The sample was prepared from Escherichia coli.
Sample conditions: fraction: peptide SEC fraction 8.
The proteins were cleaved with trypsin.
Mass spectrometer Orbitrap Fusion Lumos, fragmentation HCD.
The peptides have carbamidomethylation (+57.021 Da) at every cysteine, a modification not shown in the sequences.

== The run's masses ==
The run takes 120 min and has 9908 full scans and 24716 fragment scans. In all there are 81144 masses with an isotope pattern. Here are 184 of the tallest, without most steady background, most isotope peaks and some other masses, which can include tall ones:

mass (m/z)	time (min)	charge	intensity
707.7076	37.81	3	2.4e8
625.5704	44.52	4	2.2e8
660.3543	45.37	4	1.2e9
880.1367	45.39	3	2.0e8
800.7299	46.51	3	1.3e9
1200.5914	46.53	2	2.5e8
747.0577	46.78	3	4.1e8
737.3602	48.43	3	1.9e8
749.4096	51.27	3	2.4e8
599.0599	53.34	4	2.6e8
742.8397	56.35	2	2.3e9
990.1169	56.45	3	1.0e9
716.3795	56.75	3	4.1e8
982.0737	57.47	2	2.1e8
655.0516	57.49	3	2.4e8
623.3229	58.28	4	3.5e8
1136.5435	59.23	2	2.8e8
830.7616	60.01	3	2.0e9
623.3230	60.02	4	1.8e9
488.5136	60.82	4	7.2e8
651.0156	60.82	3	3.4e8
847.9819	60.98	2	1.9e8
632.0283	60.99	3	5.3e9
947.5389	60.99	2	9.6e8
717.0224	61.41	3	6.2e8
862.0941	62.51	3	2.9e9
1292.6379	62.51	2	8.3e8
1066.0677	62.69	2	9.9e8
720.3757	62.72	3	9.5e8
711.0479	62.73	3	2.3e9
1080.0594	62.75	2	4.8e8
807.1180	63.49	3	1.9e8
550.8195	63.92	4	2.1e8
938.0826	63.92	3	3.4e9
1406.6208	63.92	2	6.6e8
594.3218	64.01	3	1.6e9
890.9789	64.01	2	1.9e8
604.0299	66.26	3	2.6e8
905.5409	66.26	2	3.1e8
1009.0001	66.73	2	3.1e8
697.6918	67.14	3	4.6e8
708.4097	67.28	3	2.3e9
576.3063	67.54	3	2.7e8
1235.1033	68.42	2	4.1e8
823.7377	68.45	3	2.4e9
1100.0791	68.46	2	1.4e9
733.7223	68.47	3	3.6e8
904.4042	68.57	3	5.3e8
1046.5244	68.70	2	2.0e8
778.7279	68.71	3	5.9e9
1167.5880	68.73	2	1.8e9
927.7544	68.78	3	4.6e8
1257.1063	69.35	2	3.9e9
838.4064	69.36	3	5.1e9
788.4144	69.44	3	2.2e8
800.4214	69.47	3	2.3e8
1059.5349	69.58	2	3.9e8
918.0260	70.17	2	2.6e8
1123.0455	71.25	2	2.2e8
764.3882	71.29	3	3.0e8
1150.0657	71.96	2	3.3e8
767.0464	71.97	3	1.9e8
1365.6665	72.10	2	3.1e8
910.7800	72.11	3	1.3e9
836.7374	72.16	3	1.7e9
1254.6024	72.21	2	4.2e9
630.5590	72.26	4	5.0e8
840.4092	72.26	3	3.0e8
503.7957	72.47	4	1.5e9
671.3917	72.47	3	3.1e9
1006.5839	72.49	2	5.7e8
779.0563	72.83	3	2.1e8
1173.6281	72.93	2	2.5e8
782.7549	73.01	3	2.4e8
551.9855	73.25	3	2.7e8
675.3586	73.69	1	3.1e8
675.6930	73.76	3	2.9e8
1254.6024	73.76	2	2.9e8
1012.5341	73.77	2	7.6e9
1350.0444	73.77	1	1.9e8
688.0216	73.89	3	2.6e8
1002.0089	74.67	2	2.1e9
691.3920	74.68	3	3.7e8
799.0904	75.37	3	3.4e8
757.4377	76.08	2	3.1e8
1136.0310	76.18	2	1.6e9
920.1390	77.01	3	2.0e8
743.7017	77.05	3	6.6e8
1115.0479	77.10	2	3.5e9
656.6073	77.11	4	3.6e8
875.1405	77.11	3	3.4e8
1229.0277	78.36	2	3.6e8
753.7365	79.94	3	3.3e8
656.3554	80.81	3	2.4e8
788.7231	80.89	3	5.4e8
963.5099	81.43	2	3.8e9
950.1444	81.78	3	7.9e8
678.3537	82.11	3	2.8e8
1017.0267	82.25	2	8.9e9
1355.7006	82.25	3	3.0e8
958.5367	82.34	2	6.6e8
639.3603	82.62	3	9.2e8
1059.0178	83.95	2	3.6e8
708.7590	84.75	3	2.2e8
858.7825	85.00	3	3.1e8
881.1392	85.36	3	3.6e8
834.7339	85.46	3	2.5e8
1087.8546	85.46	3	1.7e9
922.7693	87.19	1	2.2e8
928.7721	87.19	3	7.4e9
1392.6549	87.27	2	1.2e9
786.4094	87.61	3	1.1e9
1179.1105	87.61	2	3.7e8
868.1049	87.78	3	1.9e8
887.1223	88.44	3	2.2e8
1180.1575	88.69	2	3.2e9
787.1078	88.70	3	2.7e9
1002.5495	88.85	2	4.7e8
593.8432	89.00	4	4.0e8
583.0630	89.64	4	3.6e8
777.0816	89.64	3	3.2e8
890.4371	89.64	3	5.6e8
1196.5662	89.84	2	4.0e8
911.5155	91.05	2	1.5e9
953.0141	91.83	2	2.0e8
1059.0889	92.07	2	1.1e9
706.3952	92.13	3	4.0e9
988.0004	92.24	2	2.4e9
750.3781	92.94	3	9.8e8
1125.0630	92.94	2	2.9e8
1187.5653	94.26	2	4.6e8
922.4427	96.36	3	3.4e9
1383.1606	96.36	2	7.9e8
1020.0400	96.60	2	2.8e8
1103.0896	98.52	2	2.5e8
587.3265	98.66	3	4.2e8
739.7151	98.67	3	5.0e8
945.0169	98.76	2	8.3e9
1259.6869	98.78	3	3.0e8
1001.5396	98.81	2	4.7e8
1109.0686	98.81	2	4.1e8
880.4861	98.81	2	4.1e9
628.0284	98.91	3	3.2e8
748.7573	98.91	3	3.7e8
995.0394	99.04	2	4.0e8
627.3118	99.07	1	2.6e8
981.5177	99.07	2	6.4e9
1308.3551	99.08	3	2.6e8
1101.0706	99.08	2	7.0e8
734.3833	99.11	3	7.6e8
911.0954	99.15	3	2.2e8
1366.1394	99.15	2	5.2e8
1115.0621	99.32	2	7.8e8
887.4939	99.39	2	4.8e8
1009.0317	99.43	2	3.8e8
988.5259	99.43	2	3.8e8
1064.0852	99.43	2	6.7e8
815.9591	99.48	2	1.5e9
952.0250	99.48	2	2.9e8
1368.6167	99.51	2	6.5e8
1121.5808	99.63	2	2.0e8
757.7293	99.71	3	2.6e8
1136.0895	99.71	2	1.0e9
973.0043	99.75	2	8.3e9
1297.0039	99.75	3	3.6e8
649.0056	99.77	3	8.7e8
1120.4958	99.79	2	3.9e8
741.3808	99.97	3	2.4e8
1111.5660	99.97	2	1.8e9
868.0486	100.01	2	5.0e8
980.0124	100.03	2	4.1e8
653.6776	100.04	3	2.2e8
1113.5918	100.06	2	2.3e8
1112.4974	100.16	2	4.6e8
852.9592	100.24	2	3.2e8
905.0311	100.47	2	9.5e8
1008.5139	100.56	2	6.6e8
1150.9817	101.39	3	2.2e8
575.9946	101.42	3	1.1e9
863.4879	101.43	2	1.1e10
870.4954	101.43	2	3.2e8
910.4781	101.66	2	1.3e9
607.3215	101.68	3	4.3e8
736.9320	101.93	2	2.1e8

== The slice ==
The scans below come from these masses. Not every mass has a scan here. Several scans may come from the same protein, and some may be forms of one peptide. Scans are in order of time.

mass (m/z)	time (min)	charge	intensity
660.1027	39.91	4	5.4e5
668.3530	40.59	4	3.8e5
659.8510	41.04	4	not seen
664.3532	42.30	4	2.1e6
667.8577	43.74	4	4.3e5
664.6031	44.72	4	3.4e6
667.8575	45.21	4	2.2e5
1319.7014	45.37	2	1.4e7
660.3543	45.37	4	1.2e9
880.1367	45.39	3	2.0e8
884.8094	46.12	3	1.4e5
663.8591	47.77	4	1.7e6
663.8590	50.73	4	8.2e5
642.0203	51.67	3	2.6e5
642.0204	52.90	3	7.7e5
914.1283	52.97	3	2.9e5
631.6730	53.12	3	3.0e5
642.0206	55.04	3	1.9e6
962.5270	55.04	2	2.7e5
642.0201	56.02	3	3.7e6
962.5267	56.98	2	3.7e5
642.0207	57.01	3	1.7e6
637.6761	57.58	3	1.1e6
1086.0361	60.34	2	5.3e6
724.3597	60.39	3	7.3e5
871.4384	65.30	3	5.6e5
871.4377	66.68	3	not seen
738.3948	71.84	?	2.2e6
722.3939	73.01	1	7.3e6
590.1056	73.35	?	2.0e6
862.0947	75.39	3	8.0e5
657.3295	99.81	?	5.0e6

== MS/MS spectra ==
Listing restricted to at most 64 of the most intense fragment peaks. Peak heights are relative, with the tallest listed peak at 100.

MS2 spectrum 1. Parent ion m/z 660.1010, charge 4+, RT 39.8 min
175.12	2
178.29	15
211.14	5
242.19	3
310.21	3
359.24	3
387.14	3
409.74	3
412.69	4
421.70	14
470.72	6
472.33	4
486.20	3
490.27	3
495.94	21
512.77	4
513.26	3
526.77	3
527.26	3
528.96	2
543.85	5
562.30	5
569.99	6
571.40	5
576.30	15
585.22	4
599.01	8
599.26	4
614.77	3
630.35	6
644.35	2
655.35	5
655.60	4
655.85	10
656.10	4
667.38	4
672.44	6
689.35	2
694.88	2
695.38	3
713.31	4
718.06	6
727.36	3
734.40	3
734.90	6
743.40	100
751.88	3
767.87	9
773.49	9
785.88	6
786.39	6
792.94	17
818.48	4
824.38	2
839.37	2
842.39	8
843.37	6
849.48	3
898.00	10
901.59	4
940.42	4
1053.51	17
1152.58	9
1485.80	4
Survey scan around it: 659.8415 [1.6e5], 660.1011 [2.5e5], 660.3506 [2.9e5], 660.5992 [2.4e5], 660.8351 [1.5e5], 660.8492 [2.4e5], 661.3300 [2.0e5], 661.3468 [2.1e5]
Matches:
#1 [Gln->pyro-Glu]-QM[Oxidation]QVGGKDPLVPEENDKTTVIALR, 90%
Ions assigned:
| m/z | ion |
|---|---|
| 743.40 | y13++ |
| 495.94 | y13+++ |
| 792.94 | y14++ |
| 1053.51 | b10 |
| 898.00 | y16++ |
| 655.85 | precursor-H2O++++ 13C |
| 773.49 | y7 |
| 1152.58 | b11 |
| 599.01 | y16+++ |
| 843.37 | b8 |
| 672.44 | y6 |
| 734.90 | y13-NH3++ |
| 630.35 | y11++ |
| 470.72 | b9++ |
| 718.06 | y20+++ |
| 211.14 | PL internal |
| 571.40 | y5 |
| 940.42 | b9 |
| 656.10 | precursor-H2O++++ 13C2 |
| 655.60 | precursor-H2O++++ |
| 1485.80 | y13 |
| 901.59 | y8 |
| 472.33 | y4 |
| 713.31 | PEENDK internal |
| 585.22 | PEEND internal |
| 310.21 | PLV internal |
| 387.14 | b3 |
| 359.24 | y3 |
| 734.40 | y13-H2O++ |
| 527.26 | b10++ |
| 849.48 | y15++ |
| 695.38 | y12++ 13C |
| 486.20 | b4 |
| 528.96 | y14+++ |
| 175.12 | y1 |
| 694.88 | y12++ |

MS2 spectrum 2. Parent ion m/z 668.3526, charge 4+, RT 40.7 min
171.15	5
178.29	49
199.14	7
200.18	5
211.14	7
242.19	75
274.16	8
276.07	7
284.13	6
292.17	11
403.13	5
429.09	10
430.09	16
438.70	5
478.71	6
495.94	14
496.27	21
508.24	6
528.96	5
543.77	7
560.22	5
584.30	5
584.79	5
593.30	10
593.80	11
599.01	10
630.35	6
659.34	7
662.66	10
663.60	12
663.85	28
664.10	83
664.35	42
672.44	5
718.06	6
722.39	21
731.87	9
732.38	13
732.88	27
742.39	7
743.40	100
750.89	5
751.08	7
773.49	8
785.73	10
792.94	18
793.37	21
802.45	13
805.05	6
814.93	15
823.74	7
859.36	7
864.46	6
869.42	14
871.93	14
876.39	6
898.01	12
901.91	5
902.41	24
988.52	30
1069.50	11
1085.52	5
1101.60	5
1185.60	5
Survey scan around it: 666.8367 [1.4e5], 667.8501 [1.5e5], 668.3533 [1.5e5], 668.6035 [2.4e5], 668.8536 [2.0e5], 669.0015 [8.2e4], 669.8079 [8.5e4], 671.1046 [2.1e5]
Matches:
#1 QM[Dioxidation]QVGGKDPLVPEENDKTTVIALR, 40%
Ions assigned:
| m/z | ion |
|---|---|
| 743.40 | y13++ |
| 664.10 | precursor-NH3++++ |
| 664.35 | precursor-NH3++++ 13C |
| 663.85 | precursor-H2O++++ |
| 496.27 | y13+++ 13C |
| 792.94 | y14++ |
| 495.94 | y13+++ |
| 898.01 | y16++ |
| 1069.50 | b10-NH3 |
| 593.80 | b11++ 13C |
| 599.01 | y16+++ |
| 593.30 | b11++ |
| 773.49 | y7 |
| 859.36 | b8-NH3 |
| 543.77 | b10++ |
| 630.35 | y11++ |
| 718.06 | y20+++ |
| 478.71 | b9-NH3++ |
| 876.39 | b8 |
| 584.79 | b11-NH3++ |
| 672.44 | y6 |
| 528.96 | y14+++ |
| 584.30 | b11-H2O++ |
| 438.70 | b8++ |
| 403.13 | b3-NH3 |
| 1185.60 | b11 |

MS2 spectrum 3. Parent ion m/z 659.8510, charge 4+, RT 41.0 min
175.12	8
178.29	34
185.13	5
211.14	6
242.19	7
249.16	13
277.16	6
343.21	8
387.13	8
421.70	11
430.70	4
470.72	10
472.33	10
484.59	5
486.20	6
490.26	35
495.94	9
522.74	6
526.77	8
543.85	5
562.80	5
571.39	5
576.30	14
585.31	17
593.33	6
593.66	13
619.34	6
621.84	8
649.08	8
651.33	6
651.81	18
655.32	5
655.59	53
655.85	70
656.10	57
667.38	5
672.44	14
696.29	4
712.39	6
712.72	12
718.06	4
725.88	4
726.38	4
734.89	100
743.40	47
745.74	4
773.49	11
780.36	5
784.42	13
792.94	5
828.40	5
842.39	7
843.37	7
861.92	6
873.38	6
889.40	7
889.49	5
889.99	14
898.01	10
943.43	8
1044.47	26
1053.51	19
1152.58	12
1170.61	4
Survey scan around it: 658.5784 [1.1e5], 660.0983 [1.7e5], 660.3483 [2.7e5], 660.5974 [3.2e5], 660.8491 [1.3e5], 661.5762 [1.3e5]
Matches:
#1 QM[Oxidation]QVGGKD[Dehydrated]PLVPEENDKTTVIALR, 35%
Ions assigned:
| m/z | ion |
|---|---|
| 734.89 | y13-NH3++ |
| 655.85 | precursor-NH3++++ 13C |
| 656.10 | precursor-NH3++++ 13C2 |
| 655.59 | precursor-NH3++++ |
| 743.40 | y13++ |
| 576.30 | b11++ |
| 672.44 | y6 |
| 784.42 | y14-NH3++ |
| 773.49 | y7 |
| 421.70 | b8++ |
| 898.01 | y16++ |
| 472.33 | y4 |
| 495.94 | y13+++ |
| 175.12 | y1 |
| 387.13 | b3-NH3 |
| 621.84 | y11-NH3++ |
| 526.77 | b10++ |
| 842.39 | b8 |
| 486.20 | b4-NH3 |
| 211.14 | PL internal |
| 185.13 | IA internal |
| 792.94 | y14++ |
| 889.49 | y16-NH3++ |
| 571.39 | y5 |

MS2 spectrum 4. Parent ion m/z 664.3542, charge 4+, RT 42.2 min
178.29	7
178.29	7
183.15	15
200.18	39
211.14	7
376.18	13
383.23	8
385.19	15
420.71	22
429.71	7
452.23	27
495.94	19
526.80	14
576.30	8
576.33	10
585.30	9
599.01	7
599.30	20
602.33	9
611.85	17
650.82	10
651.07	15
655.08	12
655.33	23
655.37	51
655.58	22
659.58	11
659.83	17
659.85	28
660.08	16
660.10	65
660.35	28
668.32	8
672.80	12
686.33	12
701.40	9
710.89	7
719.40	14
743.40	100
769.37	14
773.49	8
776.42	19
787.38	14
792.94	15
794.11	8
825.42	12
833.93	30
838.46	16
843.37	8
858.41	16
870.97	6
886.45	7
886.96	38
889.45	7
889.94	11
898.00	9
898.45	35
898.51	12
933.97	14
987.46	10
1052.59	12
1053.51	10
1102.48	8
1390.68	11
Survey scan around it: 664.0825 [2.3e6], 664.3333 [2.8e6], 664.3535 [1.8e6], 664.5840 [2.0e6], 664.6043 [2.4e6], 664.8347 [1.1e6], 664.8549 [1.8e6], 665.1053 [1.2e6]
Against scan 1, the neutral mass is about 17.01 Da heavier. Shared peaks include that scan's y7, y13++, y13+++, y14++, y16++ and y16+++.
Matches:
#1 QM[Oxidation]QVGGKDPLVPEENDKTTVIALR, 60%
Ions assigned:
| m/z | ion |
|---|---|
| 743.40 | y13++ |
| 660.10 | precursor-NH3++++ |
| 660.35 | precursor-NH3++++ 13C |
| 659.85 | precursor-H2O++++ |
| 495.94 | y13+++ |
| 792.94 | y14++ |
| 898.51 | y16++ 13C |
| 1053.51 | b10-NH3 |
| 898.00 | y16++ |
| 585.30 | b11++ |
| 773.49 | y7 |
| 576.30 | b11-H2O++ |
| 843.37 | b8-NH3 |
| 599.01 | y16+++ |
Looks chimeric with: HSQVFSTAEDNQSAVTIHVLQGER, 4+, precursor 664.08. Ions: b4 452.23, b5 599.30, y5 602.33, b6 686.33, y6 701.40, b7 787.38, y7 838.46, b8 858.41, b9 987.46, y9 1052.59, b10 1102.48

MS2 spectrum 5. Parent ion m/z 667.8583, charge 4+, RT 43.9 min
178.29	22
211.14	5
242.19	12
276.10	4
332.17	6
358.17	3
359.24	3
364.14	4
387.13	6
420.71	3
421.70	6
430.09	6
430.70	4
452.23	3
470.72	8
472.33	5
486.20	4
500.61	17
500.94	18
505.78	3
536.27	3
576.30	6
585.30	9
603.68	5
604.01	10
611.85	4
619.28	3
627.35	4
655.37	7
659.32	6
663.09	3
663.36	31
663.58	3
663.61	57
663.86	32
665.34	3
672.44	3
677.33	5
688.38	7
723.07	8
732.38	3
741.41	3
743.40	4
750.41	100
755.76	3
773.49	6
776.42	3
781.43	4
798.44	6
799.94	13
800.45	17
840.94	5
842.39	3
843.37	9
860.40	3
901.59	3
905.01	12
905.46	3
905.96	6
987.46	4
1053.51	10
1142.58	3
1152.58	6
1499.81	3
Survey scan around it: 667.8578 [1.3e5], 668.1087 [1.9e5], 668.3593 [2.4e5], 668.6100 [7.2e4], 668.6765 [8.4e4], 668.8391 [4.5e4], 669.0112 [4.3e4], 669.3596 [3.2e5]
Matches:
#1 QM[Oxidation]QVGGKDPLVPE[Methyl]ENDKTTVIALR, 15%
#2 QM[Oxidation]QVGGKDPLVPEE[Methyl]NDKTTVIALR, 15%
#3 QM[Oxidation]QVGGKDPLVPEEND[Methyl]KTTVIALR, 5%
The fragments leave the site open.
Ions assigned (first sequence):
| m/z | ion |
|---|---|
| 750.41 | y13++ |
| 663.61 | precursor-NH3++++ |
| 663.86 | precursor-NH3++++ 13C |
| 663.36 | precursor-H2O++++ |
| 500.94 | y13+++ 13C |
| 500.61 | y13+++ |
| 800.45 | y14++ 13C |
| 799.94 | y14++ |
| 905.01 | y16++ |
| 1053.51 | b10-NH3 |
| 585.30 | b11++ |
| 843.37 | b8-NH3 |
| 470.72 | b9-NH3++ |
| 387.13 | b3-NH3 |
| 576.30 | b11-H2O++ |
| 421.70 | b8-H2O++ |
| 1152.58 | b11-NH3 |
| 773.49 | y7 |
| 798.44 | y22+++ |
| 211.14 | PL internal |
| 472.33 | y4 |
| 603.68 | y16+++ |
| 276.10 | b2 |
| 486.20 | b4-NH3 |
| 430.70 | b8++ |
| 842.39 | b8-H2O |
| 860.40 | b8 |
| 1499.81 | y13 |
| 901.59 | y8 |
| 672.44 | y6 |
| 755.76 | y21+++ |
| 358.17 | NDK internal |
| 741.41 | y13-H2O++ |
| 359.24 | y3 |

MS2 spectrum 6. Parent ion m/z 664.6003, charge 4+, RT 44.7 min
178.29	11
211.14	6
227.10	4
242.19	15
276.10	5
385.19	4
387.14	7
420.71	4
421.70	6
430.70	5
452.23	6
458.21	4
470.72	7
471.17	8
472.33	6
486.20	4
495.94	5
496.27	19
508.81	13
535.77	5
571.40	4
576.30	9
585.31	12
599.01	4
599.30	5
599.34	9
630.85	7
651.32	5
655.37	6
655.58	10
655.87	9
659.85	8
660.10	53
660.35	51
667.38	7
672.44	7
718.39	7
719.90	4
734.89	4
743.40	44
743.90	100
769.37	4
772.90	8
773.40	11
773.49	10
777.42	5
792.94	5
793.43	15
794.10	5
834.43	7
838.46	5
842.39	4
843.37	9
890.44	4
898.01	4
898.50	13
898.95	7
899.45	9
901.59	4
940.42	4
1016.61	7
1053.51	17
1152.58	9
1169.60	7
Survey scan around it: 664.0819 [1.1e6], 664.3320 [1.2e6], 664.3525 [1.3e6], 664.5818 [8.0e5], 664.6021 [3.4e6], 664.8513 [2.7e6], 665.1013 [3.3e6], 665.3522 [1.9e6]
Compared with scan 1, this peptide measures about 18.00 Da heavier. Shared peaks include that scan's y4, y5, y6, y7 and y8.
Matches:
#1 QM[Oxidation]QVGGKDPLVPEEN[Deamidated]DKTTVIALR, 98%
Ions assigned:
| m/z | ion |
|---|---|
| 743.90 | y13++ |
| 660.10 | precursor-H2O++++ |
| 660.35 | precursor-NH3++++ |
| 496.27 | y13+++ |
| 1053.51 | b10-NH3 |
| 793.43 | y14++ |
| 508.81 | y9++ |
| 898.50 | y16++ |
| 585.31 | b11++ |
| 773.49 | y7 |
| 576.30 | b11-H2O++ |
| 1152.58 | b11-NH3 |
| 843.37 | b8-NH3 |
| 599.34 | y16+++ |
| 471.17 | PEEN[Deamidated] internal |
| 1169.60 | b11 |
| 718.39 | y20+++ |
| 630.85 | y11++ |
| 387.14 | b3-NH3 |
| 672.44 | y6 |
| 470.72 | b9-NH3++ |
| 1016.61 | y9 |
| 472.33 | y4 |
| 421.70 | b8-H2O++ |
| 211.14 | PL internal |
| 794.10 | y22+++ |
| 535.77 | b10++ |
| 276.10 | b2 |
| 430.70 | b8++ |
| 734.89 | y13-H2O++ |
| 227.10 | PE internal |
| 486.20 | b4-NH3 |
| 940.42 | b9-NH3 |
| 901.59 | y8 |
| 571.40 | y5 |
| 842.39 | b8-H2O |

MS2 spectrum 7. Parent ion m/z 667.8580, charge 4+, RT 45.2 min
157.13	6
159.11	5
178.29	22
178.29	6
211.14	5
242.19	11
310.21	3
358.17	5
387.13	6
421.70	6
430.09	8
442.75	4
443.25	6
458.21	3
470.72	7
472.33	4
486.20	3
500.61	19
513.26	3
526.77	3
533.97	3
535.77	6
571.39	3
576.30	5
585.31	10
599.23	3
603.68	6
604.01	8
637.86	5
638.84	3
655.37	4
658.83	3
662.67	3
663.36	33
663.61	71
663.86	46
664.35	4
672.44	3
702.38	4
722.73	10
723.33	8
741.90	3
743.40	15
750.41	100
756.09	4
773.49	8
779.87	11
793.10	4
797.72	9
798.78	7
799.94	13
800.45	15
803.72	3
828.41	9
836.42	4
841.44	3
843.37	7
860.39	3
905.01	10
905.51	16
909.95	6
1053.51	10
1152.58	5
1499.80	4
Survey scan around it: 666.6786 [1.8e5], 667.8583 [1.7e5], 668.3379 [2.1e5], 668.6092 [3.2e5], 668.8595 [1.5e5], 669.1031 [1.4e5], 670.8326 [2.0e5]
Matches:
#1 QM[Oxidation]QVGGKDPLVPE[Methyl]ENDKTTVIALR, 15%
#2 QM[Oxidation]QVGGKDPLVPEE[Methyl]NDKTTVIALR, 15%
#3 QM[Oxidation]QVGGKDPLVPEEND[Methyl]KTTVIALR, 5%
The fragments leave the site open.
Ions assigned (first sequence):
| m/z | ion |
|---|---|
| 750.41 | y13++ |
| 663.61 | precursor-NH3++++ |
| 663.86 | precursor-NH3++++ 13C |
| 663.36 | precursor-H2O++++ |
| 500.61 | y13+++ |
| 905.51 | y16++ 13C |
| 800.45 | y14++ 13C |
| 799.94 | y14++ |
| 1053.51 | b10-NH3 |
| 722.73 | y20+++ |
| 585.31 | b11++ |
| 905.01 | y16++ |
| 773.49 | y7 |
| 604.01 | y16+++ 13C |
| 843.37 | b8-NH3 |
| 470.72 | b9-NH3++ |
| 421.70 | b8-H2O++ |
| 387.13 | b3-NH3 |
| 535.77 | b10++ |
| 603.68 | y16+++ |
| 1152.58 | b11-NH3 |
| 211.14 | PL internal |
| 358.17 | NDK internal |
| 576.30 | b11-H2O++ |
| 472.33 | y4 |
| 1499.80 | y13 |
| 741.90 | y13-NH3++ |
| 860.39 | b8 |
| 672.44 | y6 |
| 310.21 | PLV internal |
| 526.77 | b10-H2O++ |
| 571.39 | y5 |
| 599.23 | PE[Methyl]END internal |
| 486.20 | b4-NH3 |

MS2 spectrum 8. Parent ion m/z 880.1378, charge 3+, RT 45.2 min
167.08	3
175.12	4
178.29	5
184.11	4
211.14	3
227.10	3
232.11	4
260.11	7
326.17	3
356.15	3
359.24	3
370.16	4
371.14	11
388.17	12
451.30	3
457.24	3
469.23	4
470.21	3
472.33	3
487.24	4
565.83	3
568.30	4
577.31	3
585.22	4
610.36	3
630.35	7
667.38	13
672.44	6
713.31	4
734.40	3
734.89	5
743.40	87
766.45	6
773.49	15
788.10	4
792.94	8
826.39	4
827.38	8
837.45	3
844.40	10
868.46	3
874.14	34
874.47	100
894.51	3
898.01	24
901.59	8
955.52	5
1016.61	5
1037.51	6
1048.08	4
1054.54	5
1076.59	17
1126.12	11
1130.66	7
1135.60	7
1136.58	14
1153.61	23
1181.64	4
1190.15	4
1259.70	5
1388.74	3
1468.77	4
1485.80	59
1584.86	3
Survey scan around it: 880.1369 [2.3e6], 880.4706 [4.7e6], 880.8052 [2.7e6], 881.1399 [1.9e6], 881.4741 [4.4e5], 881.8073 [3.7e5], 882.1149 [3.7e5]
Compared with scan 1, this peptide measures about 1.02 Da heavier. Shared peaks include that scan's y6, y7, y8, y11++, y13, y13++, y14++ and y16++. Moved by the same mass: scan 1's b8 to 844.40, b10 to 1054.54, b11 to 1153.61.
Matches:
#1 QMQVGGKDPLVPEENDKTTVIALR, 99%
Ions assigned:
| m/z | ion |
|---|---|
| 874.47 | precursor-NH3+++ |
| 743.40 | y13++ |
| 1485.80 | y13 |
| 874.14 | precursor-H2O+++ |
| 898.01 | y16++ |
| 1153.61 | b11 |
| 1076.59 | y20++ |
| 773.49 | y7 |
| 1136.58 | b11-NH3 |
| 388.17 | b3 |
| 371.14 | b3-NH3 |
| 1126.12 | y21++ |
| 844.40 | b8 |
| 827.38 | b8-NH3 |
| 901.59 | y8 |
| 792.94 | y14++ |
| 1130.66 | y10 |
| 260.11 | b2 |
| 1135.60 | b11-H2O |
| 630.35 | y11++ |
| 672.44 | y6 |
| 1037.51 | b10-NH3 |
| 955.52 | y17++ |
| 1054.54 | b10 |
| 734.89 | y13-NH3++ |
| 1259.70 | y11 |
| 1016.61 | y9 |
| 568.30 | b11-H2O++ |
| 826.39 | b8-H2O |
| 1468.77 | y13-NH3 |
| 1048.08 | y19++ |
| 487.24 | b4 |
| 1190.15 | y22++ |
| 232.11 | a2 |
| 585.22 | PEEND internal |
| 713.31 | PEENDK internal |
| 469.23 | b4-H2O |
| 175.12 | y1 |
| 370.16 | b3-H2O |
| 1181.64 | y22-NH3++ |
| 451.30 | y8++ |
| 1388.74 | y12 |
| 356.15 | PEE internal |
| 472.33 | y4 |
| 565.83 | y10++ |
| 837.45 | y23+++ |
| 577.31 | b11++ |
| 470.21 | b4-NH3 |
| 227.10 | PE internal |
| 211.14 | PL internal |
| 326.17 | DPL internal |
| 359.24 | y3 |
| 734.40 | y13-H2O++ |
| 1584.86 | y14 |

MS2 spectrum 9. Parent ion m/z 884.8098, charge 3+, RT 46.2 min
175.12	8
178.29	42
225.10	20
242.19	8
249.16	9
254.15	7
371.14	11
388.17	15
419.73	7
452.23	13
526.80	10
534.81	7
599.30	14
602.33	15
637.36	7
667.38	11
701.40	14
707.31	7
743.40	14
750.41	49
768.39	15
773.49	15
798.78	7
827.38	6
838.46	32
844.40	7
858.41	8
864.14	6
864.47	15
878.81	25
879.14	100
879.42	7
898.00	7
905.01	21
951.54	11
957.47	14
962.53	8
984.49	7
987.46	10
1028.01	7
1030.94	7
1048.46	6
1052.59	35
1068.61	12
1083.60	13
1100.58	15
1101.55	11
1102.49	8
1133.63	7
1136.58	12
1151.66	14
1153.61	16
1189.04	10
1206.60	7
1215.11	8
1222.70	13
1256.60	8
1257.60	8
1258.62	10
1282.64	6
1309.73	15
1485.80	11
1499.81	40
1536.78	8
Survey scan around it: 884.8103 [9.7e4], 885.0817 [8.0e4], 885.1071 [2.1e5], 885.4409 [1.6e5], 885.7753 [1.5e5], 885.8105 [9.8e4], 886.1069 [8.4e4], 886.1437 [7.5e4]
Matches: unidentified

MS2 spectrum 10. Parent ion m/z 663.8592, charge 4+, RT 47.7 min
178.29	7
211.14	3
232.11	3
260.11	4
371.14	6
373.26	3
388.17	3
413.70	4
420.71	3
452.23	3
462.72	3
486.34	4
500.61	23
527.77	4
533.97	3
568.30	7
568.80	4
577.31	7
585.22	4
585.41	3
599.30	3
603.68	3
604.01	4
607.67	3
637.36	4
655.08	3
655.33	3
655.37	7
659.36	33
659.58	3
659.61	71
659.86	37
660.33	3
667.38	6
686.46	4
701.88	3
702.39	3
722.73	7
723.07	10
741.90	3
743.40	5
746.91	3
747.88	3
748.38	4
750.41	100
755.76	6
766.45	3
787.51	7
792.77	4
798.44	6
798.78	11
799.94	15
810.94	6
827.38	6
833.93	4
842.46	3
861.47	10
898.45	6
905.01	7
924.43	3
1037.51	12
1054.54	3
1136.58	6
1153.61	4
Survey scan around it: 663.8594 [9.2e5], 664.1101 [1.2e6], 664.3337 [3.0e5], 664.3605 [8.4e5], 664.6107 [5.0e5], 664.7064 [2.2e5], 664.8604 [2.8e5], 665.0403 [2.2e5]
Relative to scan 8, the neutral mass is about 14.02 Da heavier. Shared peaks include that scan's b2, b3, b10, b11 and b11++. Shifted by that mass, divided by the ion's charge: that scan's y3 to 373.26, y4 to 486.34, y6 to 686.46, y7 to 787.51, y11++ to 637.36.
Matches:
#1 QMQVGGKDPLVPEENDKTTVIALR[Methyl], 85%
Ions assigned:
| m/z | ion |
|---|---|
| 750.41 | y13++ |
| 659.61 | precursor-NH3++++ |
| 659.86 | precursor-NH3++++ 13C |
| 659.36 | precursor-H2O++++ |
| 500.61 | y13+++ |
| 799.94 | y14++ |
| 1037.51 | b10-NH3 |
| 798.78 | y22+++ 13C |
| 723.07 | y20+++ 13C |
| 577.31 | b11++ |
| 905.01 | y16++ |
| 722.73 | y20+++ |
| 787.51 | y7 |
| 568.30 | b11-H2O++ |
| 1136.58 | b11-NH3 |
| 827.38 | b8-NH3 |
| 755.76 | y21+++ |
| 371.14 | b3-NH3 |
| 798.44 | y22+++ |
| 604.01 | y16+++ 13C |
| 1153.61 | b11 |
| 486.34 | y4 |
| 637.36 | y11++ |
| 260.11 | b2 |
| 568.80 | b11-NH3++ |
| 585.22 | PEEND internal |
| 527.77 | b10++ |
| 413.70 | b8-H2O++ |
| 686.46 | y6 |
| 1054.54 | b10 |
| 702.39 | y12++ 13C |
| 232.11 | a2 |
| 603.68 | y16+++ |
| 462.72 | b9-NH3++ |
| 741.90 | y13-NH3++ |
| 924.43 | b9-NH3 |
| 373.26 | y3 |
| 701.88 | y12++ |
| 211.14 | PL internal |
| 388.17 | b3 |
| 585.41 | y5 |

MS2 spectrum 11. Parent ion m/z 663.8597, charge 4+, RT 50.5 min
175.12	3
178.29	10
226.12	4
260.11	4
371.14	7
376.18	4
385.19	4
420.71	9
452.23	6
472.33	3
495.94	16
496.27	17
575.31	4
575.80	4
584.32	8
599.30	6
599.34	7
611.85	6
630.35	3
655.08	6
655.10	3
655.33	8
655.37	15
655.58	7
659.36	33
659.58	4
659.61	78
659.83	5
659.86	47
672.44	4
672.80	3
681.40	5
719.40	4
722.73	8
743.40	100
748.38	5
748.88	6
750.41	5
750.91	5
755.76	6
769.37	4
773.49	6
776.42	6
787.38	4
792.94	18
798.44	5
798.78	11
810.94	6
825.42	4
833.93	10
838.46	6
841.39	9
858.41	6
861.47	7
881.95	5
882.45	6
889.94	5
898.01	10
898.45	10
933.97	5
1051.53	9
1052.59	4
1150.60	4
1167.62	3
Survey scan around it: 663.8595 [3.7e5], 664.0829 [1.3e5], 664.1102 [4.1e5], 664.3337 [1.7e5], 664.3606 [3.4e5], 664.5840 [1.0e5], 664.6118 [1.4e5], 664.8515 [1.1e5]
Matches: unassigned

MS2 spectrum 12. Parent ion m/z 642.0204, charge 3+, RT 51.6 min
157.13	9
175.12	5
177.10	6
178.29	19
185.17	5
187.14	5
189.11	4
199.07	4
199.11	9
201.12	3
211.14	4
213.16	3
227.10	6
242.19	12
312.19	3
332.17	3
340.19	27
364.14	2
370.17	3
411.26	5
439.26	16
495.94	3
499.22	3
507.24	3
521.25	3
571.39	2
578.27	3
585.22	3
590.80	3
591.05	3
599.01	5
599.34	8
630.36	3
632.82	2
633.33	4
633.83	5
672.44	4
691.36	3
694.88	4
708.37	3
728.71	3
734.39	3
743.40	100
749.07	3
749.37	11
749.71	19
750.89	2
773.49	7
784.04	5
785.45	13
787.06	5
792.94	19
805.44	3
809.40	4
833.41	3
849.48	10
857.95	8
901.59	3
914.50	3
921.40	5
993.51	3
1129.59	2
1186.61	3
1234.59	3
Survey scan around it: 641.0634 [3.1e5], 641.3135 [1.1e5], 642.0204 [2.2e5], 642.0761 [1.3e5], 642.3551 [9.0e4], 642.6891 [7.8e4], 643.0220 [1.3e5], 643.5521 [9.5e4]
Matches: no confident match

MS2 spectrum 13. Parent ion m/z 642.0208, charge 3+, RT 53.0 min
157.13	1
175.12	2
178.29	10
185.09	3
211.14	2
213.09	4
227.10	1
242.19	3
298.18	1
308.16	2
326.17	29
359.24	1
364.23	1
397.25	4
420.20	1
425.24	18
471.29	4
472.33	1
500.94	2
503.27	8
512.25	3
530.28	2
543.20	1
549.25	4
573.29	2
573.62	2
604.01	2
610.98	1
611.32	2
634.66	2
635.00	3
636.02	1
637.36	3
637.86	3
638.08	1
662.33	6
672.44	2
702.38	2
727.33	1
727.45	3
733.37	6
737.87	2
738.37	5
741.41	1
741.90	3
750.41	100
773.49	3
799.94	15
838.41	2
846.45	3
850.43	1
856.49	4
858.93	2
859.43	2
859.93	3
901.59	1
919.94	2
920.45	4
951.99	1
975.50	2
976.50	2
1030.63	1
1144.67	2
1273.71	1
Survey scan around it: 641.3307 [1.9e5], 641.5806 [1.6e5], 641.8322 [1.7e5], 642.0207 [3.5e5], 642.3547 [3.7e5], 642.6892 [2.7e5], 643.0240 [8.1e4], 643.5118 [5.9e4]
Matches: none found

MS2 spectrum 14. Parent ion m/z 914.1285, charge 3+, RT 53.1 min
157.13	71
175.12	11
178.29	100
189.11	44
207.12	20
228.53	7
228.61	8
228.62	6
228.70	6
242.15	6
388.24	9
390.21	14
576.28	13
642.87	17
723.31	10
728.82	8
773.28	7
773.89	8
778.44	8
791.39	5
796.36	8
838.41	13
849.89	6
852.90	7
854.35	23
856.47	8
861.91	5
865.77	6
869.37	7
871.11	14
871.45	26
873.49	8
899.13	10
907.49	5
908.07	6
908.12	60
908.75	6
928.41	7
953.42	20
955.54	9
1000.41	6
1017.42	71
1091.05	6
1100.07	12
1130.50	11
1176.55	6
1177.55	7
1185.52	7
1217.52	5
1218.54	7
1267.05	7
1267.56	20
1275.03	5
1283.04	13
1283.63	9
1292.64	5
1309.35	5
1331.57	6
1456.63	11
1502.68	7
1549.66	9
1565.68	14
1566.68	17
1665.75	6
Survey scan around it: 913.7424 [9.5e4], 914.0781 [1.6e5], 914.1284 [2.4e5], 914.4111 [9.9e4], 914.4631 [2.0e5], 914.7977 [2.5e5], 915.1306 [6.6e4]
Matches:
#1 ERQEQQEQEAAELQAVTAIAEGRR, 90%
Ions assigned:
| m/z | ion |
|---|---|
| 908.12 | precursor-H2O+++ |
| 871.45 | y23+++ 13C |
| 642.87 | y12++ |
| 871.11 | y23+++ |
| 175.12 | y1 |
| 1456.63 | b12 |
| 955.54 | y9-NH3 |
| 388.24 | y3 |
| 1283.63 | b23++ |
| 778.44 | y15++ |
| 728.82 | b12++ |
| 856.47 | y8-NH3 |
| 873.49 | y8 |
| 1185.52 | b9 |
| 928.41 | b7 |
| 1091.05 | y20-NH3++ |

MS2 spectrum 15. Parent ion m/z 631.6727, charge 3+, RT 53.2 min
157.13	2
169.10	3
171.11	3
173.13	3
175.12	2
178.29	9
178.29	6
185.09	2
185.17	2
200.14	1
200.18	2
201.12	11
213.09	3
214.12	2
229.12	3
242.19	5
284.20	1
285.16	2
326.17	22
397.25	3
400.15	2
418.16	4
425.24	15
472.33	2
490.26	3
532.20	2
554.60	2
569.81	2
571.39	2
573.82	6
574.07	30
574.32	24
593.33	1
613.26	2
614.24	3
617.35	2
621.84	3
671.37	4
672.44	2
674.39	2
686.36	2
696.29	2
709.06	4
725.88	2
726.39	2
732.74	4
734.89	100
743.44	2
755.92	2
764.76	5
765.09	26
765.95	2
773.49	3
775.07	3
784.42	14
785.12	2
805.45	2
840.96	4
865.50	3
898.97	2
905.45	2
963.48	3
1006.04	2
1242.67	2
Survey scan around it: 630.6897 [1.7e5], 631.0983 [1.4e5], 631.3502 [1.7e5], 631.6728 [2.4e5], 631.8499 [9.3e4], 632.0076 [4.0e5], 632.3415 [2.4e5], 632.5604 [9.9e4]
Relative to scan 8, this peptide measures about 745.40 Da lighter. Recurring here: scan 8's y1, y4, y6 and y7.
Matches:
#1 DPLVPEEN[Ammonia-loss]DKTTVIALR, 70%
Ions assigned:
| m/z | ion |
|---|---|
| 734.89 | y13++ |
| 326.17 | b3 |
| 425.24 | b4 |
| 784.42 | y14++ |
| 201.12 | TV internal |
| 840.96 | y15++ |
| 397.25 | a4 |
| 621.84 | y11++ |
| 173.13 | TV-CO internal |
| 213.09 | b2 |
| 773.49 | y7 |
| 726.39 | y13-H2O++ 13C |
| 672.44 | y6 |
| 686.36 | y12++ |
| 175.12 | y1 |
| 696.29 | PEEN[Ammonia-loss]DK internal |
| 1242.67 | y11 |
| 472.33 | y4 |
| 571.39 | y5 |
| 725.88 | y13-H2O++ |
| 185.09 | a2 |
| 284.20 | VIA internal |
| 593.33 | y16+++ |

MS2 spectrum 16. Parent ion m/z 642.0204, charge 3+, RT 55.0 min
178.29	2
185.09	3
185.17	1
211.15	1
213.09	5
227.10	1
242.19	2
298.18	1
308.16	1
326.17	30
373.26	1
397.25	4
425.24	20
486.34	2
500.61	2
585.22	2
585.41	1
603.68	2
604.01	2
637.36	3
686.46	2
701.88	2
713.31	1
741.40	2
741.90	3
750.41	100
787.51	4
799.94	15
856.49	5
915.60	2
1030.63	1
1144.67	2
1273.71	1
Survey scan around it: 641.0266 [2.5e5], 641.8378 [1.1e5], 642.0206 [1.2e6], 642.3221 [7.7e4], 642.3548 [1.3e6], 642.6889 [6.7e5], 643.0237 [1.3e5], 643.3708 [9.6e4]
Against scan 10, the neutral mass is about 728.37 Da lighter. Shared peaks include that scan's y5, y6, y7, y11++, y12++, y13++, y14++ and y16+++. Shifted by that mass: scan 10's b10 to 326.17 (b3 here), b11 to 425.24 (b4 here).
Matches:
#1 DPLVPEENDKTTVIALR[Methyl], 85%
Ions assigned:
| m/z | ion |
|---|---|
| 750.41 | y13++ |
| 326.17 | b3 |
| 425.24 | b4 |
| 799.94 | y14++ |
| 856.49 | y15++ |
| 213.09 | b2 |
| 787.51 | y7 |
| 397.25 | a4 |
| 741.90 | y13-NH3++ |
| 185.09 | a2 |
| 637.36 | y11++ |
| 915.60 | y8 |
| 686.46 | y6 |
| 741.40 | y13-H2O++ |
| 604.01 | y16+++ 13C |
| 701.88 | y12++ |
| 585.22 | PEEND internal |
| 486.34 | y4 |
| 1144.67 | y10 |
| 603.68 | y16+++ |
| 298.18 | a3 |
| 308.16 | b3-H2O |
| 373.26 | y3 |
| 227.10 | PE internal |
| 211.15 | PL internal |
| 1273.71 | y11 |
| 713.31 | PEENDK internal |
| 1030.63 | y9 |
| 585.41 | y5 |

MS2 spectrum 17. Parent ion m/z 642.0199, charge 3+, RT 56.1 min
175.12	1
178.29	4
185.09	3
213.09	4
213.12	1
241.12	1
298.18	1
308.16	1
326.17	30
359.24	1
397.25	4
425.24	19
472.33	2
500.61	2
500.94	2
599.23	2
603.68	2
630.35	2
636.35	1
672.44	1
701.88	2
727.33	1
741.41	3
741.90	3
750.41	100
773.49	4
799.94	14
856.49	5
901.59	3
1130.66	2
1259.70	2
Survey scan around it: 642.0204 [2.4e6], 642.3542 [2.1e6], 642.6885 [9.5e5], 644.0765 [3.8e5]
Same precursor as scan 16. A modification may sit on another residue here, which would move the fragments between the two sites. Recurring here: scan 16's b2, b3, b4, y12++, y13++, y14++, y15++ and y16+++.
Matches:
#1 DPLVPE[Methyl]ENDKTTVIALR, 90%
Ions assigned:
| m/z | ion |
|---|---|
| 750.41 | y13++ |
| 326.17 | b3 |
| 425.24 | b4 |
| 799.94 | y14++ |
| 856.49 | y15++ |
| 397.25 | a4 |
| 213.09 | b2 |
| 773.49 | y7 |
| 741.90 | y13-NH3++ |
| 185.09 | a2 |
| 741.41 | y13-H2O++ |
| 901.59 | y8 |
| 599.23 | PE[Methyl]END internal |
| 1259.70 | y11 |
| 701.88 | y12++ |
| 630.35 | y11++ |
| 603.68 | y16+++ |
| 472.33 | y4 |
| 1130.66 | y10 |
| 175.12 | y1 |
| 213.12 | PE[Methyl]-CO internal |
| 308.16 | b3-H2O |
| 241.12 | PE[Methyl] internal |
| 298.18 | a3 |
| 672.44 | y6 |
| 727.33 | PE[Methyl]ENDK internal |
| 359.24 | y3 |
| 636.35 | precursor-NH3+++ |

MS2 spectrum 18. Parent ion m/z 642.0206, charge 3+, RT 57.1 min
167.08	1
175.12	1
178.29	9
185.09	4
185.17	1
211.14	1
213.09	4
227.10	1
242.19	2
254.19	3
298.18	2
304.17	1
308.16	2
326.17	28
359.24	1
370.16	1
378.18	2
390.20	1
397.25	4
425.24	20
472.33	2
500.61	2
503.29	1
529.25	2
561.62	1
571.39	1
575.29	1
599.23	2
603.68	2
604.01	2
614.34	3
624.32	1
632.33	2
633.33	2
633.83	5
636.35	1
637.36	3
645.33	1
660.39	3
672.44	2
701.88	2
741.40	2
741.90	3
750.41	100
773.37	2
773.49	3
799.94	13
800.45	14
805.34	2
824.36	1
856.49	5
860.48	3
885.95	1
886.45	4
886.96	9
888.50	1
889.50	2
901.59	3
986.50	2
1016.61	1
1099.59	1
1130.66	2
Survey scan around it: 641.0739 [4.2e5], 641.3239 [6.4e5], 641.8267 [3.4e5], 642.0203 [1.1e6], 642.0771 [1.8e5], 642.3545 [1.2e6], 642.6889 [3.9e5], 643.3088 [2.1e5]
Same precursor as scan 16, but 2 min later. A modification may sit on another residue here, which would move the fragments between the two sites. Recurring here: scan 16's b3, b4, y11++, y12++, y13++, y14++, y15++ and y16+++.
Matches:
#1 DPLVPEE[Methyl]NDKTTVIALR, 85%
Ions assigned:
| m/z | ion |
|---|---|
| 750.41 | y13++ |
| 326.17 | b3 |
| 425.24 | b4 |
| 800.45 | y14++ 13C |
| 799.94 | y14++ |
| 856.49 | y15++ |
| 213.09 | b2 |
| 397.25 | a4 |
| 185.09 | a2 |
| 637.36 | y11++ |
| 773.49 | y7 |
| 741.90 | y13-NH3++ |
| 901.59 | y8 |
| 604.01 | y16+++ 13C |
| 298.18 | a3 |
| 633.33 | b6-H2O |
| 308.16 | b3-H2O |
| 741.40 | y13-H2O++ |
| 603.68 | y16+++ |
| 472.33 | y4 |
| 672.44 | y6 |
| 701.88 | y12++ |
| 599.23 | PEE[Methyl]ND internal |
| 1130.66 | y10 |
| 227.10 | PE internal |
| 359.24 | y3 |
| 571.39 | y5 |
| 370.16 | PEE[Methyl] internal |
| 211.14 | PL internal |
| 175.12 | y1 |
| 1016.61 | y9 |

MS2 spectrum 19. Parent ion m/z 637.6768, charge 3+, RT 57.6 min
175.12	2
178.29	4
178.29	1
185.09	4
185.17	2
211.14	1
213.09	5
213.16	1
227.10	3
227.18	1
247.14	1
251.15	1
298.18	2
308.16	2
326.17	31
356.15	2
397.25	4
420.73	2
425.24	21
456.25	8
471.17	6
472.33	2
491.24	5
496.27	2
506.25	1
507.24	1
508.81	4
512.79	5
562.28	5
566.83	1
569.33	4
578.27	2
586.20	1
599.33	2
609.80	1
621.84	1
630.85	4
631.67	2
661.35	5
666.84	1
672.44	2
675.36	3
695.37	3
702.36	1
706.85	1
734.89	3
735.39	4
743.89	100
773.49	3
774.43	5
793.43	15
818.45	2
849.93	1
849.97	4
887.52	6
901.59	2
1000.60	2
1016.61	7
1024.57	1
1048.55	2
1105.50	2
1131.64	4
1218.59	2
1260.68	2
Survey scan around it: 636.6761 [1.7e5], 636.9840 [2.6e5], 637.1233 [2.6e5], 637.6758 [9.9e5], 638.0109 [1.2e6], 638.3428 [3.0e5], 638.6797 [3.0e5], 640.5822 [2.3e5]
Relative to scan 17, this peptide measures about 13.03 Da lighter. Recurring here: scan 17's b2, b3, b4, y1, y4, y6, y7 and y8. Shifted by that mass, divided by the ion's charge: that scan's y12++ to 695.37, y13++ to 743.89, y14++ to 793.43, y15++ to 849.97, y16+++ to 599.33.
Matches:
#1 DPLVPEEN[Deamidated]DKTTVIALR, 99%
Ions assigned:
| m/z | ion |
|---|---|
| 743.89 | y13++ |
| 326.17 | b3 |
| 425.24 | b4 |
| 793.43 | y14++ |
| 1016.61 | y9 |
| 471.17 | PEEN[Deamidated] internal |
| 213.09 | b2 |
| 397.25 | a4 |
| 849.97 | y15++ |
| 508.81 | y9++ |
| 185.09 | a2 |
| 630.85 | y11++ |
| 1131.64 | y10 |
| 735.39 | y13-H2O++ 13C |
| 734.89 | y13-H2O++ |
| 773.49 | y7 |
| 695.37 | y12++ |
| 227.10 | PE internal |
| 175.12 | y1 |
| 1260.68 | y11 |
| 599.33 | y16+++ |
| 356.15 | PEE internal |
| 901.59 | y8 |
| 672.44 | y6 |
| 308.16 | b3-H2O |
| 298.18 | a3 |
| 472.33 | y4 |
| 631.67 | precursor-H2O+++ |
| 185.17 | LV-CO internal |
| 211.14 | PL internal |
| 213.16 | LV internal |
| 621.84 | y11-H2O++ |
| 586.20 | PEEN[Deamidated]D internal |

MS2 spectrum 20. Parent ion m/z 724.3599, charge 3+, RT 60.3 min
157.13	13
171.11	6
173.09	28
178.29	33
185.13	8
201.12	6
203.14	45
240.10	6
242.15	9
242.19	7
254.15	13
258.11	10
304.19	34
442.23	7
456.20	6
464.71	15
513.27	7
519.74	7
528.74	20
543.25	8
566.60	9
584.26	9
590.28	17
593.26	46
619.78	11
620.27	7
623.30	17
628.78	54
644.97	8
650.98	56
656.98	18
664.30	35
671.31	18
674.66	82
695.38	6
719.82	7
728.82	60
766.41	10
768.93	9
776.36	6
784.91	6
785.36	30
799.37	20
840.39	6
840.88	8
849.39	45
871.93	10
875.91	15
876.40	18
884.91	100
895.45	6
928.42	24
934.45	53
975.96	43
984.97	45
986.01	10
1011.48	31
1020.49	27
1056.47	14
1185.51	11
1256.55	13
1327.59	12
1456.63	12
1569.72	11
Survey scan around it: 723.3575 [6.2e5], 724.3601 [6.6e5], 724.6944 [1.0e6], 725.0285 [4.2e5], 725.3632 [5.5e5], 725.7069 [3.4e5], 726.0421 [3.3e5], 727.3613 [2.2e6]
Against scan 14, this peptide measures about 569.31 Da lighter. The peaks in common include that scan's b7, b9, b12 and b12++. Shifted by that mass: scan 14's y8 to 304.19 (y3 here).
Matches:
#1 ERQEQQEQEAAELQAVTAI, 98%
Ions assigned:
| m/z | ion |
|---|---|
| 884.91 | b15++ |
| 728.82 | b12++ |
| 628.78 | b10++ |
| 934.45 | b16++ |
| 593.26 | b9++ |
| 849.39 | b14++ |
| 203.14 | y2 |
| 984.97 | b17++ |
| 975.96 | b17-H2O++ |
| 664.30 | b11++ |
| 304.19 | y3 |
| 1011.48 | b18-H2O++ |
| 785.36 | b13++ |
| 173.09 | TA internal |
| 1020.49 | b18++ |
| 928.42 | b7 |
| 799.37 | b6 |
| 528.74 | b8++ |
| 876.40 | b15-NH3++ |
| 671.31 | b5 |
| 464.71 | b7++ |
| 875.91 | b15-H2O++ |
| 1056.47 | b8 |
| 1256.55 | b10 |
| 1327.59 | b11 |
| 1456.63 | b12 |
| 619.78 | b10-H2O++ |
| 1185.51 | b9 |
| 1569.72 | b13 |
| 258.11 | QE internal |
| 584.26 | b9-H2O++ |
| 242.15 | LQ internal |
| 185.13 | y2-H2O |
| 543.25 | b4 |
| 840.88 | b14-NH3++ |
| 519.74 | b8-H2O++ |
| 719.82 | b12-H2O++ |
| 620.27 | b10-NH3++ |
| 442.23 | AELQ internal |
| 456.20 | b7-NH3++ |
| 240.10 | QE-H2O internal |
| 840.39 | b14-H2O++ |
| 171.11 | AV internal |
| 776.36 | b13-H2O++ |
| 201.12 | VT internal |

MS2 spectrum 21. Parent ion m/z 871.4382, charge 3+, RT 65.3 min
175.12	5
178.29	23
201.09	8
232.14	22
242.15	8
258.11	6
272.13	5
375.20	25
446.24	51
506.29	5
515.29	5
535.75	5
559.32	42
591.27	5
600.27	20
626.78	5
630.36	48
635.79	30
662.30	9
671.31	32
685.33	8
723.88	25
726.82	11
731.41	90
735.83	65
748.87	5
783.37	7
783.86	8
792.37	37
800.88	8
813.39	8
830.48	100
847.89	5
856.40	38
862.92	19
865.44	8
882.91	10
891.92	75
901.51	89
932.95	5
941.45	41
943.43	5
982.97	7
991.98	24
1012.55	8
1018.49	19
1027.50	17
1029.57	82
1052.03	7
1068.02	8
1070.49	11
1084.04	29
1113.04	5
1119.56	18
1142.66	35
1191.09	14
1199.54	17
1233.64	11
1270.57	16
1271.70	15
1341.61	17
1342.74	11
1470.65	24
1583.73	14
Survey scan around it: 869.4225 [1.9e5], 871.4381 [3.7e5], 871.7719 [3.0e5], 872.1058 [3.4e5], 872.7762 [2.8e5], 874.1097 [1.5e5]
Matches:
#1 E[Methyl]RQEQQEQEAAELQAVTAIAE[Methyl]GR, 35%
#2 ERQE[Methyl]QQEQEAAELQAVTAIAE[Methyl]GR, 35%
#3 ER[Methyl]QEQQEQEAAELQAVTAIAE[Methyl]GR, 15%
The fragments leave the site open.
Ions assigned (first sequence):
| m/z | ion |
|---|---|
| 830.48 | y8 |
| 731.41 | y7 |
| 901.51 | y9 |
| 1029.57 | y10 |
| 891.92 | b15++ |
| 735.83 | b12++ |
| 446.24 | y4 |
| 630.36 | y6 |
| 559.32 | y5 |
| 941.45 | b16++ |
| 856.40 | b14++ |
| 792.37 | b13++ |
| 1142.66 | y11 |
| 671.31 | b11++ |
| 635.79 | b10++ |
| 1084.04 | b19++ |
| 375.20 | y3 |
| 1470.65 | b12 |
| 991.98 | b17++ |
| 232.14 | y2 |
| 600.27 | b9++ |
| 1018.49 | b18-H2O++ |
| 1119.56 | b20++ |
| 1341.61 | b11 |
| 1027.50 | b18++ |
| 1199.54 | b9 |
| 1270.57 | b10 |
| 1271.70 | y12 |
| 1191.09 | b21++ |
| 1583.73 | b13 |
| 726.82 | b12-H2O++ |
| 1070.49 | b8 |
| 1342.74 | y13 |
| 882.91 | b15-H2O++ |
| 662.30 | b11-H2O++ |
| 813.39 | b6 |
| 685.33 | b5 |
| 242.15 | LQ internal |
| 1012.55 | y10-NH3 |
| 783.86 | b13-NH3++ |
| 201.09 | EA internal |
| 865.44 | precursor-H2O+++ |
| 982.97 | b17-H2O++ |
| 783.37 | b13-H2O++ |
| 258.11 | QE internal |
| 591.27 | b9-H2O++ |
| 515.29 | y10++ |
| 535.75 | b8++ |
| 847.89 | b14-NH3++ |
| 626.78 | b10-H2O++ |
| 506.29 | y10-H2O++ |
| 175.12 | y1 |
| 272.13 | EAA internal |
| 932.95 | b16-NH3++ |

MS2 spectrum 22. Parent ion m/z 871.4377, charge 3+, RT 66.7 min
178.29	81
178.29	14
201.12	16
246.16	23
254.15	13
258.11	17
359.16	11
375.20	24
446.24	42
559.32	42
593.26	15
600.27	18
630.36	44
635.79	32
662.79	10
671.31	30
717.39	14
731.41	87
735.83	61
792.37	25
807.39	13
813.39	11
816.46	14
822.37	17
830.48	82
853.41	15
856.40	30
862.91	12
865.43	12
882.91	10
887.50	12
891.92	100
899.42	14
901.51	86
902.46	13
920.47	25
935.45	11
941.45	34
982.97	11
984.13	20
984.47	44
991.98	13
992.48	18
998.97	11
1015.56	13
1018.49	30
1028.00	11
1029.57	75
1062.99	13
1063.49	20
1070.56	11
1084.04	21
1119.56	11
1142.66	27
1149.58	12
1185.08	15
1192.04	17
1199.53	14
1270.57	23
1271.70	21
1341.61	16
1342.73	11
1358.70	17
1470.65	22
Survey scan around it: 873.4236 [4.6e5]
Matches:
#1 E[Methyl]RQEQQEQEAAELQAVTAIAE[Methyl]GR, 20%
#2 ERQE[Methyl]QQEQEAAELQAVTAIAE[Methyl]GR, 20%
#3 E[Methyl]RQEQQEQEAAELQAVTAIAEGR[Methyl], 15%
#4 ERQE[Methyl]QQEQEAAELQAVTAIAEGR[Methyl], 15%
The fragments leave the site open.
Ions assigned (first sequence):
| m/z | ion |
|---|---|
| 891.92 | b15++ |
| 731.41 | y7 |
| 901.51 | y9 |
| 830.48 | y8 |
| 1029.57 | y10 |
| 735.83 | b12++ |
| 630.36 | y6 |
| 559.32 | y5 |
| 446.24 | y4 |
| 941.45 | b16++ |
| 635.79 | b10++ |
| 856.40 | b14++ |
| 1018.49 | b18-H2O++ |
| 671.31 | b11++ |
| 1142.66 | y11 |
| 792.37 | b13++ |
| 375.20 | y3 |
| 1270.57 | b10 |
| 1470.65 | b12 |
| 1271.70 | y12 |
| 1084.04 | b19++ |
| 600.27 | b9++ |
| 992.48 | b17++ 13C |
| 258.11 | QE internal |
| 201.12 | VT internal |
| 1341.61 | b11 |
| 1199.53 | b9 |
| 991.98 | b17++ |
| 865.43 | precursor-H2O+++ |
| 1119.56 | b20++ |
| 1342.73 | y13 |
| 813.39 | b6 |
| 982.97 | b17-H2O++ |
| 662.79 | b11-NH3++ |
| 882.91 | b15-H2O++ |

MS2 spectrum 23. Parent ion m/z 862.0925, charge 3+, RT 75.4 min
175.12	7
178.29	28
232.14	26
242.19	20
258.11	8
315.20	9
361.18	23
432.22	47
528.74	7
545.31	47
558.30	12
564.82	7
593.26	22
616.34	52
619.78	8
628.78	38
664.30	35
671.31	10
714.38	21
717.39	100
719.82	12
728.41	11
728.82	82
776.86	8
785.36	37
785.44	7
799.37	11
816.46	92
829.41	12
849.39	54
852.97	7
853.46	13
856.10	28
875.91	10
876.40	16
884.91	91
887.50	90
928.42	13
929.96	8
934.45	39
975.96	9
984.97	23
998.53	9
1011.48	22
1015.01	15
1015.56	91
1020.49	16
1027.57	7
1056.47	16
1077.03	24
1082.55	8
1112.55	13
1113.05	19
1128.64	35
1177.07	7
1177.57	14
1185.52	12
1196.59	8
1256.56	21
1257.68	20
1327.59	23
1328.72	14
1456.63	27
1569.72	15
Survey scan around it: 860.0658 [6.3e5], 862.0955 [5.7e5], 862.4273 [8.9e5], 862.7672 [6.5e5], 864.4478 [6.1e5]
Compared with scan 14, the neutral mass is about 156.11 Da lighter. The peaks in common include that scan's b7, b9, b12, b12++ and y1. Moved by the same mass, divided by the ion's charge: that scan's y3 to 232.14 (y2 here), y8 to 717.39 (y7 here), y12++ to 564.82 (y11++ here).
Matches:
#1 ERQEQQEQEAAELQAVTAIAEGR, 99%
Ions assigned:
| m/z | ion |
|---|---|
| 717.39 | y7 |
| 816.46 | y8 |
| 884.91 | b15++ |
| 1015.56 | y10 |
| 887.50 | y9 |
| 728.82 | b12++ |
| 849.39 | b14++ |
| 616.34 | y6 |
| 545.31 | y5 |
| 432.22 | y4 |
| 934.45 | b16++ |
| 628.78 | b10++ |
| 785.36 | b13++ |
| 1128.64 | y11 |
| 664.30 | b11++ |
| 856.10 | precursor-H2O+++ |
| 1456.63 | b12 |
| 232.14 | y2 |
| 1077.03 | b19++ |
| 1327.59 | b11 |
| 984.97 | b17++ |
| 361.18 | y3 |
| 1011.48 | b18-H2O++ |
| 593.26 | b9++ |
| 1256.56 | b10 |
| 1257.68 | y12 |
| 1113.05 | b20++ 13C |
| 1020.49 | b18++ |
| 1056.47 | b8 |
| 876.40 | b15-NH3++ |
| 1569.72 | b13 |
| 1328.72 | y13 |
| 1177.57 | b21++ 13C |
| 928.42 | b7 |
| 1112.55 | b20++ |
| 1185.52 | b9 |
| 719.82 | b12-H2O++ |
| 799.37 | b6 |
| 875.91 | b15-H2O++ |
| 671.31 | b5 |
| 975.96 | b17-H2O++ |
| 998.53 | y10-NH3 |
| 776.86 | b13-NH3++ |
| 258.11 | QE internal |
| 619.78 | b10-H2O++ |
| 528.74 | b8++ |
| 175.12 | y1 |
| 564.82 | y11++ |
| 1177.07 | b21++ |

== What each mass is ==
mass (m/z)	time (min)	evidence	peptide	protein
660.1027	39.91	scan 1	[Gln->pyro-Glu]-QM[Oxidation]QVGGKDPLVPEENDKTTVIALR	rpoZ
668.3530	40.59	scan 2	QM[Dioxidation]QVGGKDPLVPEENDKTTVIALR (only a guess)	rpoZ, if the peptide is right
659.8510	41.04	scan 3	QM[Oxidation]QVGGKD[Dehydrated]PLVPEENDKTTVIALR (only a guess)	rpoZ, if the peptide is right
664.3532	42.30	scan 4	QM[Oxidation]QVGGKDPLVPEENDKTTVIALR (uncertain)	rpoZ, if the peptide is right
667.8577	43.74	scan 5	QM[Oxidation]QVGGKDPLVPE[Methyl]ENDKTTVIALR (only a guess)	rpoZ, if the peptide is right
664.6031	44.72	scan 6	QM[Oxidation]QVGGKDPLVPEEN[Deamidated]DKTTVIALR	rpoZ
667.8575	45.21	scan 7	QM[Oxidation]QVGGKDPLVPE[Methyl]ENDKTTVIALR (only a guess)	rpoZ, if the peptide is right
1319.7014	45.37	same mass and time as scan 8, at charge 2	QMQVGGKDPLVPEENDKTTVIALR	rpoZ
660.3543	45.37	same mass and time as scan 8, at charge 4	QMQVGGKDPLVPEENDKTTVIALR	rpoZ
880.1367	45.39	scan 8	QMQVGGKDPLVPEENDKTTVIALR	rpoZ
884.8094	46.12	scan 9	no label	-
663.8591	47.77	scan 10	QMQVGGKDPLVPEENDKTTVIALR[Methyl]	rpoZ
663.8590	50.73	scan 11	no label	-
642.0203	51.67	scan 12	no label	-
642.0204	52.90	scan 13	no label	-
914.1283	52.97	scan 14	ERQEQQEQEAAELQAVTAIAEGRR	rpoZ
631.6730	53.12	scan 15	DPLVPEEN[Ammonia-loss]DKTTVIALR (uncertain)	rpoZ, if the peptide is right
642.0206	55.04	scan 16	DPLVPEENDKTTVIALR[Methyl]	rpoZ
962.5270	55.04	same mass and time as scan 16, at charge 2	DPLVPEENDKTTVIALR[Methyl]	rpoZ
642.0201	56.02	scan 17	DPLVPE[Methyl]ENDKTTVIALR	rpoZ
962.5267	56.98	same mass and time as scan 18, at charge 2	DPLVPEE[Methyl]NDKTTVIALR	rpoZ
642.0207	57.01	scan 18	DPLVPEE[Methyl]NDKTTVIALR	rpoZ
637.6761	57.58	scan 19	DPLVPEEN[Deamidated]DKTTVIALR	rpoZ
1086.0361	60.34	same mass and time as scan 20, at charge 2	ERQEQQEQEAAELQAVTAI	rpoZ
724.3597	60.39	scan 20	ERQEQQEQEAAELQAVTAI	rpoZ
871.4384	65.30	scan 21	E[Methyl]RQEQQEQEAAELQAVTAIAE[Methyl]GR (site uncertain)	rpoZ
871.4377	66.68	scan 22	E[Methyl]RQEQQEQEAAELQAVTAIAE[Methyl]GR (only a guess)	rpoZ, if the peptide is right
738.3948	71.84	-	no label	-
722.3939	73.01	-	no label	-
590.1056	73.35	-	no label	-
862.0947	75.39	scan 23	ERQEQQEQEAAELQAVTAIAEGR	rpoZ
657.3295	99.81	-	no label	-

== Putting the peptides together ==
- Scans 1, 6, 8, 10, 14, 16, 17, 18, 19, 20, 21 and 23: 5 peptides of DNA-directed RNA polymerase subunit omega (rpoZ, P0A802). These scans cover residues 29-52 and 68-91 of its 91 residues. Scans 2, 3, 4, 5, 7, 15 and 22 may belong here too.